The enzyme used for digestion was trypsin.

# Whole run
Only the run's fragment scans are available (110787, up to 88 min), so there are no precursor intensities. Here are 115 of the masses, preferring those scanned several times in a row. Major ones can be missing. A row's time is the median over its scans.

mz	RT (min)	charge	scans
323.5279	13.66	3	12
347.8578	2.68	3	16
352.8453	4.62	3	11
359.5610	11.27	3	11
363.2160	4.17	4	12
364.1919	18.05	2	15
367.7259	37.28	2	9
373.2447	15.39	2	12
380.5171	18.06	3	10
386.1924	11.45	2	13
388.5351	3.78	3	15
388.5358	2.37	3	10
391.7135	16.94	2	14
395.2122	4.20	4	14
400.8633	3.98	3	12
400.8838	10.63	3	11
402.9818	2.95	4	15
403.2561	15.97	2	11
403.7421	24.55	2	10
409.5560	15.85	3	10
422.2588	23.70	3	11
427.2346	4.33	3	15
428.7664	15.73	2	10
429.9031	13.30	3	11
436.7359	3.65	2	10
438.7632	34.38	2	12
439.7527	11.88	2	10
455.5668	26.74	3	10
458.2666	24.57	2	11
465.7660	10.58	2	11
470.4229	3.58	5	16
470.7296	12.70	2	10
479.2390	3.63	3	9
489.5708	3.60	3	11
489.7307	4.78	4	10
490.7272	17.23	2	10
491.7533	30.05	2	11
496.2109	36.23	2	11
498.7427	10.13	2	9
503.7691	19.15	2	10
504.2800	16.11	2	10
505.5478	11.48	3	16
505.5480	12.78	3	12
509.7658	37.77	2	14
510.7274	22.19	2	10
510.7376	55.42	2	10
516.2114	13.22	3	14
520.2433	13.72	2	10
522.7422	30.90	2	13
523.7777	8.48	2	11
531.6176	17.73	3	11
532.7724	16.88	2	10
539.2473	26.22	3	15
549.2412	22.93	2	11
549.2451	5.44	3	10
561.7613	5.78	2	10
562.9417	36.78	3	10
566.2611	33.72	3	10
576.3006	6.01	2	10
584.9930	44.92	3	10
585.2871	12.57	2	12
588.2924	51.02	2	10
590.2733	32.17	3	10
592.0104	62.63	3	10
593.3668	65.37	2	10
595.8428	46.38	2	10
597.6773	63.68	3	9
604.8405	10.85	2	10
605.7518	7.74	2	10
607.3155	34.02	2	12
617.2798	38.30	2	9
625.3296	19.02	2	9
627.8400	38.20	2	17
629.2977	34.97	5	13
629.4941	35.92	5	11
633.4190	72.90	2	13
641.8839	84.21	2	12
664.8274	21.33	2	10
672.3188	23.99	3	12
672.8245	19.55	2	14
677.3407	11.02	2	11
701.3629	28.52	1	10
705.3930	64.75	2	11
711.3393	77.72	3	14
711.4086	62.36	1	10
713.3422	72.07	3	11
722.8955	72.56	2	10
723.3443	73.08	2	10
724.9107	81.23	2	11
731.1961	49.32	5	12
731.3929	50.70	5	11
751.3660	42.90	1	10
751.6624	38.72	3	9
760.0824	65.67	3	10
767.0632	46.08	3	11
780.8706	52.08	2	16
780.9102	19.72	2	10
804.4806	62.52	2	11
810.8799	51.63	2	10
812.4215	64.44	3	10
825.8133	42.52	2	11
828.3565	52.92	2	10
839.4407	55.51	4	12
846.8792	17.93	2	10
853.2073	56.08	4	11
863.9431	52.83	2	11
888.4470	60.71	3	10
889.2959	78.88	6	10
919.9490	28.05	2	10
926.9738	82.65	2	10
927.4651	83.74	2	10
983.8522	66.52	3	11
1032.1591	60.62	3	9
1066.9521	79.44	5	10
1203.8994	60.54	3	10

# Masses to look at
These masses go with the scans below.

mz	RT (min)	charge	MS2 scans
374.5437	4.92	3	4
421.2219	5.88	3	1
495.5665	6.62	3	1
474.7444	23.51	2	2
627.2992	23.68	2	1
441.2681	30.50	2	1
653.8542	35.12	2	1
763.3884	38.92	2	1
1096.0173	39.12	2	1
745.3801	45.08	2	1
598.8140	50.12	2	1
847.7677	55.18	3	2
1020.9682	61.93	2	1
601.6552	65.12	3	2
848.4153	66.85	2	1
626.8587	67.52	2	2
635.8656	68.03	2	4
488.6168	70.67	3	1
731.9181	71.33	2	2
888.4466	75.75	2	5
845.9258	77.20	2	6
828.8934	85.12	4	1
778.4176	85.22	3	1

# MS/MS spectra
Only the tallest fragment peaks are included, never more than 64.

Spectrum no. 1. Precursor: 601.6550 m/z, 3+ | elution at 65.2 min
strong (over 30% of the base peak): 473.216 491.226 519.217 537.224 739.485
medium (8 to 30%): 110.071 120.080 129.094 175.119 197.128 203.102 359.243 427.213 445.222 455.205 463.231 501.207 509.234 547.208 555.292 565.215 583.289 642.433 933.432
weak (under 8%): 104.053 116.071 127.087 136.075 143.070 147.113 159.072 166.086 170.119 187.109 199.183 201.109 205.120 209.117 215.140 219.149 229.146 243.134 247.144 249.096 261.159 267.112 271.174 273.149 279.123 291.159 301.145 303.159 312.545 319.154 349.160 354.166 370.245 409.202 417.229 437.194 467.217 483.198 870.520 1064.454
Ion assignments: 175.12 [y1 +R] | 359.24 [y3 +AI] | 642.43 [y6 +GLI] | 739.49 [y7 +P] | 370.25 [y7²⁺] | 870.52 [y8 +M] | 243.13 [b2 +EI] | 933.43 [b8] | 467.22 [b8²⁺] | 1064.45 [b9 +M] | 271.17 [y2-NH3] | 354.17 [b3-H2O] | 215.14 [a2] | 104.05 [Imm-M] | 110.07 [Imm-H]
Candidate: EIELAE[-18.0106]HEMPGLIAIR
Match probability: 0.15
Other candidates: EIELAEHE[-18.0106]MPGLIAIR (0.15); EIE[-18.0106]LAEHEMPGLIAIR (0.10)
The doubt is over which residue is modified.

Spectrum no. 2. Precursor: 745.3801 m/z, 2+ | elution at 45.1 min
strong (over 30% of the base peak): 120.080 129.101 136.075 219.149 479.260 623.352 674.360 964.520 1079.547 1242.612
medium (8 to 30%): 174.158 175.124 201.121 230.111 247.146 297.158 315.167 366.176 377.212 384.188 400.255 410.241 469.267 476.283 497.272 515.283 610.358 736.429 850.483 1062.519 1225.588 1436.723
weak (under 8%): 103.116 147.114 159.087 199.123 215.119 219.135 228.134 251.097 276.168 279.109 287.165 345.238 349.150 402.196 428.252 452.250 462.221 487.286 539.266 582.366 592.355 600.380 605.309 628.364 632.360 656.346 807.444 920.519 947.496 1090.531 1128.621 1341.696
Ion assignments: 276.17 [y2 +TR] | 377.21 [y3 +T] | 476.28 [y4 +V] | 623.35 [y5 +F] | 736.43 [y6 +L] | 850.48 [y7 +N] | 964.52 [y8 +N] | 1079.55 [y9 +D] | 1242.61 [y10 +Y] | 1341.70 [y11 +V] | 247.15 [b2 +FV] | 947.50 [y8-NH3] | 1062.52 [y9-NH3] | 1225.59 [y10-NH3] | 219.15 [a2] | 228.13 [int(NL)] | 120.08 [Imm-F] | 136.08 [Imm-Y]
Candidate: FVYDNNLFVTTR at M+1
Match probability: 0.99

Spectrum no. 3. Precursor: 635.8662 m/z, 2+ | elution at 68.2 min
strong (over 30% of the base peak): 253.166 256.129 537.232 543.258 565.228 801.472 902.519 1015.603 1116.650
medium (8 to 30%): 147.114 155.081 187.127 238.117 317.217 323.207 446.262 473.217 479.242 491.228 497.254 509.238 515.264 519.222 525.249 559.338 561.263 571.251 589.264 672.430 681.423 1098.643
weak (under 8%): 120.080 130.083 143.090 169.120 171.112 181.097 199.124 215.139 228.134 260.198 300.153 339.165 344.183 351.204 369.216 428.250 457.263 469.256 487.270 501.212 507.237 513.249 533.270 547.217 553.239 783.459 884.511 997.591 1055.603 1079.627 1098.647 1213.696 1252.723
Ion assignments: 147.11 [y1 +K] | 260.20 [y2 +L] | 317.22 [y3 +G] | 446.26 [y4 +E] | 559.34 [y5 +L] | 672.43 [y6 +I] | 801.47 [y7 +E] | 902.52 [y8 +T] | 1015.60 [y9 +L] | 1116.65 [y10 +T] | 1213.70 [y11 +P] | 155.08 [b2 +GP] | 256.13 [b3 +T] | 369.22 [b4 +L] | 428.25 [y4-H2O] | 783.46 [y7-H2O] | 884.51 [y8-H2O] | 997.59 [y9-H2O] | 1098.64 [y10-H2O] | 238.12 [b3-H2O] | 351.20 [b4-H2O] | 228.13 [a3] | 171.11 [int(GL)] | 215.14 [int(TL)] | 344.18 [int(LTE)] | 457.26 [int(LTEI)]
Candidate: GPTLTEILEGLK
Match probability: 0.50
Other candidates: GPTLTELLEGLK (0.50)
The sequence fits with Ile and with Leu.

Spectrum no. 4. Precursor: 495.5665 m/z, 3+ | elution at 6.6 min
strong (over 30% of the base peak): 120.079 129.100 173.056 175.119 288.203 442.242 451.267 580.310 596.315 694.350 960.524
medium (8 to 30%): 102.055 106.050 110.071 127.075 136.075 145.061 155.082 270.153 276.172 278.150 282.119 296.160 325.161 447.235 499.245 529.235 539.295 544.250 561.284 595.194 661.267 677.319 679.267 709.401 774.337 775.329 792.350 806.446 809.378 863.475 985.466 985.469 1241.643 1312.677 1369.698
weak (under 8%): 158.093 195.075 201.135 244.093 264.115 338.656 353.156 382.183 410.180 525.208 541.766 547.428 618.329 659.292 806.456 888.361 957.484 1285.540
Ion assignments: 175.12 [y1 +R] | 288.20 [y2 +L] | 451.27 [y3 +Y] | 580.31 [y4 +E] | 694.35 [y5 +N] | 809.38 [y6 +D] | 276.17 [b2 +FK] | 447.24 [b4 +GN] | 561.28 [b5 +N] | 338.66 [b6²⁺ +D] | 158.09 [y1-NH3] | 677.32 [y5-NH3] | 792.35 [y6-NH3] | 544.25 [b5-NH3] | 102.06 [Imm-E] | 120.08 [Imm-F] | 136.08 [Imm-Y]
Candidate: FKGNNDDNEYLR
Match probability: 0.90

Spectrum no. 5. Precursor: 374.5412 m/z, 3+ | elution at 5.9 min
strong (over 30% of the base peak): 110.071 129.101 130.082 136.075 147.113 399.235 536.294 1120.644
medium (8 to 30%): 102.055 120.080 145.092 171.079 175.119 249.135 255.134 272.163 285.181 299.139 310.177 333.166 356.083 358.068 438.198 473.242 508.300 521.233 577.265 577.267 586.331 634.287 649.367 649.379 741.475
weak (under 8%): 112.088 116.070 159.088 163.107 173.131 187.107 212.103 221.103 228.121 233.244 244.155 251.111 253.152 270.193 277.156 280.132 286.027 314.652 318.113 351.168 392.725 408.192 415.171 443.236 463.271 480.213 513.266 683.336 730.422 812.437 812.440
Ion assignments: 147.11 [y1 +K] | 310.18 [y2 +Y] | 473.24 [y3 +Y] | 586.33 [y4 +I] | 270.19 [b2 +RL] | 399.24 [b3 +E] | 536.29 [b4 +H] | 649.38 [b5 +I] | 812.44 [b6 +Y] | 129.10 [y1-H2O] | 508.30 [a4] | 277.16 [int(IY)] | 102.06 [Imm-E] | 110.07 [Imm-H] | 112.09 [Imm-R-NH3] | 136.08 [Imm-Y]
Candidate: RLEHIYYK
Match probability: 0.99

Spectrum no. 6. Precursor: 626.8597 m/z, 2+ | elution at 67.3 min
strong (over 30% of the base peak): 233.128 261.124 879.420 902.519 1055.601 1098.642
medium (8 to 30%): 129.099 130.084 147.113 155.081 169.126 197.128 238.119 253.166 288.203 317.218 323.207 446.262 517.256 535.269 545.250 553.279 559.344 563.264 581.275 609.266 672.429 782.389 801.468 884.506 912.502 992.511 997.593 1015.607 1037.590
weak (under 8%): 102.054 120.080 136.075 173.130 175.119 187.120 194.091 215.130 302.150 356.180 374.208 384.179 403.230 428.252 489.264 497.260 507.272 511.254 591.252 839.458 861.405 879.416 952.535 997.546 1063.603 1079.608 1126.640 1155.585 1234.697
Ion assignments: 147.11 [y1 +K] | 317.22 [y3 +GL] | 446.26 [y4 +E] | 559.34 [y5 +L] | 672.43 [y6 +I] | 801.47 [y7 +E] | 902.52 [y8 +T] | 1015.61 [y9 +L] | 1098.64 [y10 +T[-18.0106]] | 155.08 [b2 +GP] | 238.12 [b3 +T[-18.0106]] | 130.08 [y1-NH3] | 428.25 [y4-H2O] | 884.51 [y8-H2O] | 997.59 [y9-H2O] | 102.05 [Imm-E]
Candidate: GPT[-18.0106]LTEILEGLK
Match probability: 0.45
Other candidates: GPT[-18.0106]LTELLEGLK (0.45)
The sequence fits with Ile and with Leu.

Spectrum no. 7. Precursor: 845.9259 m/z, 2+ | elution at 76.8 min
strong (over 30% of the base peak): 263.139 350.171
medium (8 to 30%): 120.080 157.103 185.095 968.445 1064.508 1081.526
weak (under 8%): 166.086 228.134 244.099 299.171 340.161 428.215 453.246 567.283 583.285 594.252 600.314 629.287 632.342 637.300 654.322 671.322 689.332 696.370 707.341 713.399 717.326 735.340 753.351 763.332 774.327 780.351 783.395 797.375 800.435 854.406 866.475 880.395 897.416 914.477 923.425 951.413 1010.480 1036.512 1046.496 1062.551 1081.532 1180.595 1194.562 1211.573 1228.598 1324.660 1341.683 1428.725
Ion assignments: 166.09 [y1 +F] | 263.14 [y2 +P] | 350.17 [y3 +S] | 1062.55 [y10] | 299.17 [b3 +ALN] | 428.22 [b4 +E] | 629.29 [b6 +SN] | 797.38 [b8 +PA] | 854.41 [b9 +G] | 968.45 [b10 +N] | 1081.53 [b11 +I] | 1228.60 [b12 +F] | 1341.68 [b13 +I] | 1428.73 [b14 +S] | 780.35 [b8-NH3] | 951.41 [b10-NH3] | 1064.51 [b11-NH3] | 1211.57 [b12-NH3] | 1324.66 [b13-NH3] | 228.13 [int(LN)] | 340.16 [int(NPAG)] | 453.25 [int(PAGNI)] | 600.31 [int(PAGNIF)] | 120.08 [Imm-F]
Candidate: ALNESNPAGNIFISPF
Match probability: 0.99

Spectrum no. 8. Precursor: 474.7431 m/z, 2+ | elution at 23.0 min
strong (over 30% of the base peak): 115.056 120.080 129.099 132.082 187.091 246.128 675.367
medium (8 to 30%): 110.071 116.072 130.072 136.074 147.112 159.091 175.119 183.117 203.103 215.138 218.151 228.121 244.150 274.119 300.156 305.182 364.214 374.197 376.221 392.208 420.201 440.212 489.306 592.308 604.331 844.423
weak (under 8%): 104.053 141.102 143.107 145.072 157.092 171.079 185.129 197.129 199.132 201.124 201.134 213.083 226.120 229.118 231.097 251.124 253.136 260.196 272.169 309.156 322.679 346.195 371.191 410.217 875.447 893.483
Ion assignments: 147.11 [y1 +K] | 218.15 [y2 +A] | 305.18 [y3 +S] | 376.22 [y4 +A] | 489.31 [y5 +I] | 604.33 [y6 +D] | 675.37 [y7 +A] | 274.12 [b2 +SW] | 201.12 [y2-NH3] | 844.42 [y8-NH3] | 246.13 [a2] | 300.16 [int(ADI)] | 371.19 [int(ADIA)] | 159.09 [Imm-W]
Candidate: SWADIASAK
Match probability: 0.99

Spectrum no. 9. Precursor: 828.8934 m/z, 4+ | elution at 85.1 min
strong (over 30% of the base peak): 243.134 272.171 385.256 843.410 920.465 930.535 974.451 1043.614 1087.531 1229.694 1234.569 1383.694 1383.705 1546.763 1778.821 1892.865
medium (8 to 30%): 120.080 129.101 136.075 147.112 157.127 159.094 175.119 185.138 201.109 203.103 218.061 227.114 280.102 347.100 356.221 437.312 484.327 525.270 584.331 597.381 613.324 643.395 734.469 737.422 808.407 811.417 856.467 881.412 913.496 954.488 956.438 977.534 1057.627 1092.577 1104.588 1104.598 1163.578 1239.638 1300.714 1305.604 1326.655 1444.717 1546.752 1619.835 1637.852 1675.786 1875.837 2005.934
Ion assignments: 175.12 [y1 +R] | 272.17 [y2 +P] | 385.26 [y3 +L] | 484.33 [y4 +V] | 734.47 [y6 +HL] | 977.53 [y8 +NE] | 1092.58 [y9 +D] | 1239.64 [y10 +F] | 1326.66 [y11 +S] | 1383.71 [y12 +G] | 1546.76 [y13 +Y] | 1675.79 [y14 +E] | 1778.82 [y15 +C] | 1892.87 [y16 +N] | 2005.93 [y17 +I] | 843.41 [b8] | 974.45 [b9 +M] | 1087.53 [b10 +L] | 1234.57 [b11 +M[+15.9949]] | 1305.60 [b12 +A] | 881.41 [y15-NH3²⁺] | 1875.84 [y16-NH3] | 956.44 [b9-H2O] | 203.10 [int(TT)] | 218.06 [int(NC)] | 347.10 [int(NCE)] | 120.08 [Imm-F] | 136.08 [Imm-Y]
Candidate: LPSDITTDMLM[+15.9949]AINCEYGSFDNEHLVLPR at M+2
Match probability: 0.98

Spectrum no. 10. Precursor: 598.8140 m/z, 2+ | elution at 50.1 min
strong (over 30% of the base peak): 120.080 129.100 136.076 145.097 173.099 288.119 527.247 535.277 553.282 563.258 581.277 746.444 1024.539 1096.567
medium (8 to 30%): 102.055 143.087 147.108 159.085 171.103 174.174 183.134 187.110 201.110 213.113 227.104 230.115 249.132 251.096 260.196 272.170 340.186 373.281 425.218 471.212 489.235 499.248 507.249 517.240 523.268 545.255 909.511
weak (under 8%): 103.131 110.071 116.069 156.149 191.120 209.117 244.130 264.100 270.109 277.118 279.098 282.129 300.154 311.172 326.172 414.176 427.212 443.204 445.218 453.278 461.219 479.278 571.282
Ion assignments: 260.20 [y2 +LK] | 373.28 [y3 +L] | 746.44 [y6 +FPE] | 909.51 [y7 +Y] | 1024.54 [y8 +D] | 288.12 [b3 +TAD] | 270.11 [b3-H2O] | 145.10 [a2] | 340.19 [int(PEL)] | 102.06 [Imm-E] | 120.08 [Imm-F] | 136.08 [Imm-Y]
Candidate: TADYFPELLK
Match probability: 0.99

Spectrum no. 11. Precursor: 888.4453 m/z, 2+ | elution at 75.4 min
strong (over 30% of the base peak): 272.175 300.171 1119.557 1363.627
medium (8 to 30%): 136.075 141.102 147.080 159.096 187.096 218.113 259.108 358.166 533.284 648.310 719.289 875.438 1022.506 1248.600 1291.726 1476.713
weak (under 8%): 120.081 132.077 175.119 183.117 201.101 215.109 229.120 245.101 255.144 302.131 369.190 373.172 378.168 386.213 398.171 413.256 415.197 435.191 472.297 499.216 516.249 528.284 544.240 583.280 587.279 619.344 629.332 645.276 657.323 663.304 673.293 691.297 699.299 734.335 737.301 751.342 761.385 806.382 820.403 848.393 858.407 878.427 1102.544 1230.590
Ion assignments: 175.12 [y1 +R] | 272.18 [y2 +P] | 386.21 [y3 +N] | 533.28 [y4 +F] | 648.31 [y5 +D] | 875.44 [y7 +NL] | 1022.51 [y8 +F] | 1119.56 [y9 +P] | 1248.60 [y10 +E] | 1363.63 [y11 +D] | 1476.71 [y12 +L] | 300.17 [b2 +LW] | 413.26 [b3 +L] | 528.28 [b4 +D] | 657.32 [b5 +E] | 255.14 [y2-NH3] | 369.19 [y3-NH3] | 858.41 [y7-NH3] | 1230.59 [y10-H2O] | 629.33 [a5] | 229.12 [int(LD)] | 415.20 [int(WLD)] | 544.24 [int(WLDE)] | 587.28 [int(PFNLD)] | 120.08 [Imm-F]
Candidate: LWLDEPFNLDFNPR
Match probability: 0.99

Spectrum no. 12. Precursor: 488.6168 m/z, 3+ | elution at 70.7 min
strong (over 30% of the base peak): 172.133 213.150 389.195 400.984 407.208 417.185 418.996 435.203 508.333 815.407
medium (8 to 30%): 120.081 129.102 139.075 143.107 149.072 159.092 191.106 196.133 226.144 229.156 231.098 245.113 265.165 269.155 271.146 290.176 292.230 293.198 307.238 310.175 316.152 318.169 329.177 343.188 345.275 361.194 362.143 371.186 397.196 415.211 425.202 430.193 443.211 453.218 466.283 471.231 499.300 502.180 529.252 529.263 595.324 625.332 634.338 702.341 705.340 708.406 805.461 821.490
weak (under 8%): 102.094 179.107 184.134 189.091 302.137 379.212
Ion assignments: 310.18 [y2 +YK] | 595.32 [y4 +WV] | 708.41 [y5 +L] | 821.49 [y6 +L] | 231.10 [b2 +TE] | 302.14 [b3 +A] | 430.19 [b4 +Q] | 529.26 [b5 +V] | 129.10 [y1-H2O] | 159.09 [Imm-W]
Candidate: TEAQVLLLWVYK at M+1
Match probability: 0.90

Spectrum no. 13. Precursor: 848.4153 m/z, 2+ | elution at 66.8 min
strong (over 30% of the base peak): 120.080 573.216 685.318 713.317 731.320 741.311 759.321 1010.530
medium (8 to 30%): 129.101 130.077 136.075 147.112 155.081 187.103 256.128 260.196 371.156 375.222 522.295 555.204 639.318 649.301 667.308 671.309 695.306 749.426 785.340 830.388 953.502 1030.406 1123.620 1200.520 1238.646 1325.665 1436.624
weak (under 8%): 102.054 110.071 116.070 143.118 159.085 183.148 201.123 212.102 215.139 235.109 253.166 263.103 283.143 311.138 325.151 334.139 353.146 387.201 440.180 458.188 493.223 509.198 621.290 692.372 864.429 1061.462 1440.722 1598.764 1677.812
Ion assignments: 147.11 [y1 +K] | 260.20 [y2 +L] | 375.22 [y3 +D] | 522.30 [y4 +F] | 749.43 [y7 +GGL] | 953.50 [y9 +GF] | 1010.53 [y10 +G] | 1123.62 [y11 +I] | 1238.65 [y12 +D] | 1325.67 [y13 +S] | 1440.72 [y14 +D] | 1598.76 [y16 +GT] | 155.08 [b2 +PG] | 256.13 [b3 +T] | 371.16 [b4 +D] | 458.19 [b5 +S] | 573.22 [b6 +D] | 1061.46 [b12] | 1436.62 [b15 +LFD] | 129.10 [y1-H2O] | 353.15 [b4-H2O] | 440.18 [b5-H2O] | 555.20 [b6-H2O] | 120.08 [Imm-F]
Candidate: PGTDSDIGGFGGLFDLK
Match probability: 0.99

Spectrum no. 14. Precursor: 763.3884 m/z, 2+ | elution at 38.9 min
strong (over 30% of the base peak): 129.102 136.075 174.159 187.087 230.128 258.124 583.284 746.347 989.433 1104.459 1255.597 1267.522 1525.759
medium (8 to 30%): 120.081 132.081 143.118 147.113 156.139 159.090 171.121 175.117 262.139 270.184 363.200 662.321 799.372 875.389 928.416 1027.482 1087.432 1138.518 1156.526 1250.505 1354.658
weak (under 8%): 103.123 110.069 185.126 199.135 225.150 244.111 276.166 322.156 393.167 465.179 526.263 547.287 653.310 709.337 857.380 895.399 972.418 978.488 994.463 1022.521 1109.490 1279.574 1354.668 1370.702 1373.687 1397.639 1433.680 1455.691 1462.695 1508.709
Ion assignments: 147.11 [y1 +K] | 262.14 [y2 +D] | 547.29 [y4 +WV] | 799.37 [y6 +HD] | 928.42 [y7 +E] | 1027.48 [y8 +V] | 1156.53 [y9 +E] | 1255.60 [y10 +V] | 1354.67 [y11 +V] | 270.18 [b3 +GIV] | 978.49 [b9] | 129.10 [y1-H2O] | 1138.52 [y9-H2O] | 143.12 [a2] | 159.09 [Imm-W]
Candidate: GIVVEVEHDWVDK at M+1
Match probability: 0.99

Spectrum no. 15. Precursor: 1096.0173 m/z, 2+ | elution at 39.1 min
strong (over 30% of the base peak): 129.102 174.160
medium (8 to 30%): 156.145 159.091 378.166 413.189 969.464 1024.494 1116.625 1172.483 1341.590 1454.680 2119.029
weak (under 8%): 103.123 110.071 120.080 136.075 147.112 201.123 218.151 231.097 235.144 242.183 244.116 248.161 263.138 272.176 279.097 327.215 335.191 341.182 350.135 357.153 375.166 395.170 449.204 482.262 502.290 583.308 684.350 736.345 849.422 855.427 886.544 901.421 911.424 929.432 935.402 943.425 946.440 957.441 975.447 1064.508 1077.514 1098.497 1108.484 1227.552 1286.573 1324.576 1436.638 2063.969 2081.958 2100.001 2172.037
Ion assignments: 147.11 [y1 +K] | 248.16 [y2 +T] | 335.19 [y3 +S] | 482.26 [y4 +F] | 583.31 [y5 +T] | 684.35 [y6 +T] | 855.43 [y8 +GN] | 969.46 [y9 +N] | 1098.50 [y10 +E] | 1227.55 [y11 +E] | 1341.59 [y12 +N] | 1454.68 [y13 +L] | 263.14 [b2 +VY] | 378.17 [b3 +D] | 449.20 [b4 +A] | 736.35 [b7 +SSL] | 849.42 [b8 +L] | 129.10 [y1-H2O] | 1324.58 [y12-NH3] | 1436.64 [y13-H2O] | 946.44 [b9-NH3] | 235.14 [a2] | 350.14 [int(YDA)] | 120.08 [Imm-F] | 136.08 [Imm-Y]
Candidate: VYDASSLLNEENGNTTFSTK at M+1
Match probability: 0.99

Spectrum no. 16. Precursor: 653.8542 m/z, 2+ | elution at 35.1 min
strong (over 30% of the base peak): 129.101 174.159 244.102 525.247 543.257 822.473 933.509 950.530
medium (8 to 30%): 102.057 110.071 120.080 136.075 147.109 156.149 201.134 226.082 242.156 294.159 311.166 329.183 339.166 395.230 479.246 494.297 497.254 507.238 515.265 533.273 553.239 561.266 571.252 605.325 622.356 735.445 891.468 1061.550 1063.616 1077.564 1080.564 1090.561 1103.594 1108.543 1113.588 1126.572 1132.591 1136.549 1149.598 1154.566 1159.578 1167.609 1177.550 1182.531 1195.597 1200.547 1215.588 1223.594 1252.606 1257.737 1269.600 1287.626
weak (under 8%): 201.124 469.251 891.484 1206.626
Ion assignments: 395.23 [y3 +TFK] | 494.30 [y4 +V] | 622.36 [y5 +Q] | 735.45 [y6 +I] | 822.47 [y7 +S] | 950.53 [y8 +Q] | 1063.62 [y9 +I] | 129.10 [y1-H2O] | 605.33 [y5-NH3] | 933.51 [y8-NH3] | 226.08 [b2-H2O] | 339.17 [b3-H2O] | 102.06 [a1] | 329.18 [a3] | 120.08 [Imm-F]
Candidate: ENIQSIQVTFK
Match probability: 0.99

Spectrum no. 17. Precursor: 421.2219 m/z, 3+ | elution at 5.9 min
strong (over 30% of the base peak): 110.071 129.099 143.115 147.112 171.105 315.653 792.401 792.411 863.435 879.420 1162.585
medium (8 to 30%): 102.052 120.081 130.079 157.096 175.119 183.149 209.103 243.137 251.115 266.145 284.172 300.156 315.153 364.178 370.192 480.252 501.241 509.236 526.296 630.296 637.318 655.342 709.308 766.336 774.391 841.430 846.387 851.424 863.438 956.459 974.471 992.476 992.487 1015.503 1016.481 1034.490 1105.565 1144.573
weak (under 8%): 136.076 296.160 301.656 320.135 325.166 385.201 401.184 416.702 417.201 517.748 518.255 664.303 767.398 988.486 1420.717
Ion assignments: 147.11 [y1 +K] | 284.17 [y2 +H] | 526.30 [y4 +EI] | 655.34 [y5 +E] | 792.40 [y6 +H] | 863.44 [y7 +A] | 992.48 [y8 +E] | 1105.57 [y9 +L] | 1162.59 [y10 +G] | 157.10 [b2 +VG] | 774.39 [y6-H2O] | 974.47 [y8-H2O] | 1144.57 [y10-H2O] | 300.16 [int(GLE)] | 509.24 [int(HEEI)] | 110.07 [Imm-H]
Candidate: VGLEAHEEIHK
Match probability: 0.99

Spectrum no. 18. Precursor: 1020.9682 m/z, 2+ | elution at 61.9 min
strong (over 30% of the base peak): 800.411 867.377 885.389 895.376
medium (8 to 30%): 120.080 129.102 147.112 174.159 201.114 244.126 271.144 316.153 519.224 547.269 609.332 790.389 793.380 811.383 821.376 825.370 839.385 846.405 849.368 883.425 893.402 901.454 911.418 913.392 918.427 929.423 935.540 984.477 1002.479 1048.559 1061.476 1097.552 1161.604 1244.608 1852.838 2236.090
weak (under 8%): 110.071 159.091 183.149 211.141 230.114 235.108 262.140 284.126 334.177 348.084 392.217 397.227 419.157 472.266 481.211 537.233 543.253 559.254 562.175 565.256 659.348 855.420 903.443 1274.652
Ion assignments: 147.11 [y1 +K] | 262.14 [y2 +D] | 547.27 [y5 +GLD] | 800.41 [y8 +PGV] | 901.45 [y9 +T] | 1161.60 [y11 +IM[+15.9949]] | 1274.65 [y12 +L] | 129.10 [y1-H2O] | 244.13 [y2-H2O] | 562.18 [b5-H2O] | 159.09 [Imm-W]
Candidate: EDGYDWLIM[+15.9949]TPGVGLDDK at M+1
Match probability: 0.90

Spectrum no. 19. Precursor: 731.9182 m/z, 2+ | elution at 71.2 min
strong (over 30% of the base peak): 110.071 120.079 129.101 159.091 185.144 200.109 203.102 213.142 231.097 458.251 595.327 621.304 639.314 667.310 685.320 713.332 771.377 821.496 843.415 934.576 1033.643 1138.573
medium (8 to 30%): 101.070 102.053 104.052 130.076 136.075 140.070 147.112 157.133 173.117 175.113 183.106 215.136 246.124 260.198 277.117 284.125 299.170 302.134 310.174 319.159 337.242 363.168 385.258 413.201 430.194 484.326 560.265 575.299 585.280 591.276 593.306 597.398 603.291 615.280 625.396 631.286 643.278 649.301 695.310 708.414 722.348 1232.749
Ion assignments: 147.11 [y1 +K] | 310.17 [y2 +Y] | 595.33 [y4 +WV] | 708.41 [y5 +L] | 821.50 [y6 +L] | 934.58 [y7 +L] | 1033.64 [y8 +V] | 1232.75 [y10 +AQ] | 231.10 [b2 +TE] | 302.13 [b3 +A] | 430.19 [b4 +Q] | 129.10 [y1-H2O] | 284.13 [b3-H2O] | 203.10 [a2] | 299.17 [int(AQV)] | 101.07 [Imm-Q] | 136.08 [Imm-Y] | 159.09 [Imm-W]
Candidate: TEAQVLLLWVYK
Match probability: 0.99

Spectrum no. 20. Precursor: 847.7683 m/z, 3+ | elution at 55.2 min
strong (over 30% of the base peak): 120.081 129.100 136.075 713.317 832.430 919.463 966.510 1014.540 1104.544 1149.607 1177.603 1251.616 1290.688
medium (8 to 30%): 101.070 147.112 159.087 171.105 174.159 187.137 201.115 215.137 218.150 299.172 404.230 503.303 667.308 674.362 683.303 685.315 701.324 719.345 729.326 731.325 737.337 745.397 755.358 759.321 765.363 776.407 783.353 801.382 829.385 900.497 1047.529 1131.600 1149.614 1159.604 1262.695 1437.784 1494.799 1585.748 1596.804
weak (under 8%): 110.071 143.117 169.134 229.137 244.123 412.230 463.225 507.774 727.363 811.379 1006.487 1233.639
Ion assignments: 147.11 [y1 +K] | 218.15 [y2 +A] | 404.23 [y3 +W] | 503.30 [y4 +V] | 674.36 [y6 +GN] | 745.40 [y7 +A] | 832.43 [y8 +S] | 919.46 [y9 +S] | 1047.53 [y10 +Q] | 1104.54 [y11 +G] | 1251.62 [y12 +F] | 900.50 [b8] | 1014.54 [b9 +N] | 507.77 [b9²⁺] | 1177.60 [b10 +Y] | 1290.69 [b11 +I] | 1494.80 [b13 +FG] | 1159.60 [b10-H2O] | 143.12 [a2] | 1149.61 [a10] | 1262.70 [a11] | 101.07 [Imm-Q] | 120.08 [Imm-F] | 136.08 [Imm-Y]
Candidate: IGTLFRPDNYIFGQSSAGNVWAK
Match probability: 0.99

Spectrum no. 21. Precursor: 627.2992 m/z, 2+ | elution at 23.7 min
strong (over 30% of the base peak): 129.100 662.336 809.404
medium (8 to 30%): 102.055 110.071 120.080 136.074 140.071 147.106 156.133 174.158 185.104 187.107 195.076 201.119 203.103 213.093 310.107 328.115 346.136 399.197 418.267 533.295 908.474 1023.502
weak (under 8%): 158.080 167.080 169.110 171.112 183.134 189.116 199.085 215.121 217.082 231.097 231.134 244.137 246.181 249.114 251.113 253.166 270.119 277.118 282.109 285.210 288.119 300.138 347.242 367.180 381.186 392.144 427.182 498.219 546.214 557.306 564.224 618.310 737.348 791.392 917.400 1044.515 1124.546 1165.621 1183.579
Ion assignments: 246.18 [y2 +VK] | 418.27 [y4 +AT] | 533.30 [y5 +D] | 662.34 [y6 +E] | 809.40 [y7 +F] | 908.47 [y8 +V] | 1023.50 [y9 +D] | 1124.55 [y10 +T] | 231.10 [b2 +ET] | 791.39 [y7-H2O] | 328.12 [b3-H2O] | 427.18 [b4-H2O] | 102.06 [a1] | 203.10 [a2] | 217.08 [int(TD)] | 277.12 [int(FE)] | 288.12 [int(DAT)] | 392.14 [int(FED)] | 120.08 [Imm-F]
Candidate: ETDVFEDATVK
Match probability: 0.99

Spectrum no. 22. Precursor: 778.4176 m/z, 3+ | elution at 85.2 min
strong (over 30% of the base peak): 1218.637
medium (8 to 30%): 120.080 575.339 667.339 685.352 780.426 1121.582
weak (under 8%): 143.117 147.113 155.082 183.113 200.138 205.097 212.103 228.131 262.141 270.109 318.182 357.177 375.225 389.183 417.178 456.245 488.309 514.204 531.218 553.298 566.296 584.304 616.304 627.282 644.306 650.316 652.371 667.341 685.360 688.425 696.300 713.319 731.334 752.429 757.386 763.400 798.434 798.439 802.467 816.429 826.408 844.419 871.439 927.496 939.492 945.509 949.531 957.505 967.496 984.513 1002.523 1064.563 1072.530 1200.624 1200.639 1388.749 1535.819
Ion assignments: 147.11 [y1 +K] | 262.14 [y2 +D] | 375.23 [y3 +L] | 488.31 [y4 +L] | 575.34 [y5 +S] | 688.43 [y6 +L] | 802.47 [y7 +N] | 949.53 [y8 +F] | 1064.56 [y9 +D] | 1121.58 [y10 +G] | 1218.64 [y11 +P] | 1388.75 [y13 +GL] | 1535.82 [y14 +F] | 939.49 [y17²⁺ +QTI] | 228.13 [b2 +QV] | 357.18 [b3 +E] | 456.25 [b4 +V] | 584.30 [b5 +Q] | 685.35 [b6 +T] | 798.43 [b7 +I] | 945.51 [b8 +F] | 1002.52 [b9 +G] | 1200.62 [y11-H2O] | 816.43 [y15-NH3²⁺] | 566.30 [b5-H2O] | 667.34 [b6-H2O] | 780.43 [b7-H2O] | 927.50 [b8-H2O] | 984.51 [b9-H2O] | 200.14 [a2] | 155.08 [int(PG)] | 205.10 [int(FG)] | 270.11 [int(PGD)] | 318.18 [int(IFG)] | 417.18 [int(PGDF)] | 531.22 [int(PGDFN)] | 644.31 [int(PGDFNL)] | 120.08 [Imm-F]
Candidate: QVEVQTIFGLPGDFNLSLLDK
Match probability: 0.99

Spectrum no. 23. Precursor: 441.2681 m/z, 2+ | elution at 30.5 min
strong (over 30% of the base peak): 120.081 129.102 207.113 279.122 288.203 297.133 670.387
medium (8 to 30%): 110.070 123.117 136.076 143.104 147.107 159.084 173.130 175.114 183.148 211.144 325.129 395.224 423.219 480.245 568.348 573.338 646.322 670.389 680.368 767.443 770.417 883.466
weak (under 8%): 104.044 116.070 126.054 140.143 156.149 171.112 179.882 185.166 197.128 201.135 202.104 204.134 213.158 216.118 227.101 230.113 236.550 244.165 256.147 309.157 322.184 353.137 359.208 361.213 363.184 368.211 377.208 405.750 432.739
Ion assignments: 288.20 [y2 +IR] | 573.34 [y5 +GLD] | 670.39 [y6 +P] | 767.44 [y7 +P] | 211.14 [b2 +LP] | 183.15 [a2] | 480.25 [int(PPGLD)]
Candidate: LPPGLDIR at M+1
Match probability: 0.95

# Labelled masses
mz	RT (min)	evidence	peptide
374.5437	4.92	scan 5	RLEHIYYK
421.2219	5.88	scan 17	VGLEAHEEIHK
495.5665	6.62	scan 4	FKGNNDDNEYLR
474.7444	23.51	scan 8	SWADIASAK
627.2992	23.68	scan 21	ETDVFEDATVK
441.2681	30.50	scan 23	LPPGLDIR at M+1
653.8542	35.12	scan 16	ENIQSIQVTFK
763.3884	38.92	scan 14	GIVVEVEHDWVDK at M+1
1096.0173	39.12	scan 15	VYDASSLLNEENGNTTFSTK at M+1
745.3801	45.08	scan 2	FVYDNNLFVTTR at M+1
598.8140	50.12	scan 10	TADYFPELLK
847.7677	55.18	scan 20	IGTLFRPDNYIFGQSSAGNVWAK
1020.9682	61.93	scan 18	EDGYDWLIM[+15.9949]TPGVGLDDK at M+1
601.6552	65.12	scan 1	EIELAE[-18.0106]HEMPGLIAIR (only a guess)
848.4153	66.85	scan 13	PGTDSDIGGFGGLFDLK
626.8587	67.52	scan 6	GPT[-18.0106]LTEILEGLK (I or L uncertain)
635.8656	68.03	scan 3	GPTLTEILEGLK (I or L uncertain)
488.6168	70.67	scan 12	TEAQVLLLWVYK at M+1
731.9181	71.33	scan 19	TEAQVLLLWVYK
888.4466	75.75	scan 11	LWLDEPFNLDFNPR
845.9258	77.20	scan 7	ALNESNPAGNIFISPF
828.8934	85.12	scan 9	LPSDITTDMLM[+15.9949]AINCEYGSFDNEHLVLPR at M+2
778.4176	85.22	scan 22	QVEVQTIFGLPGDFNLSLLDK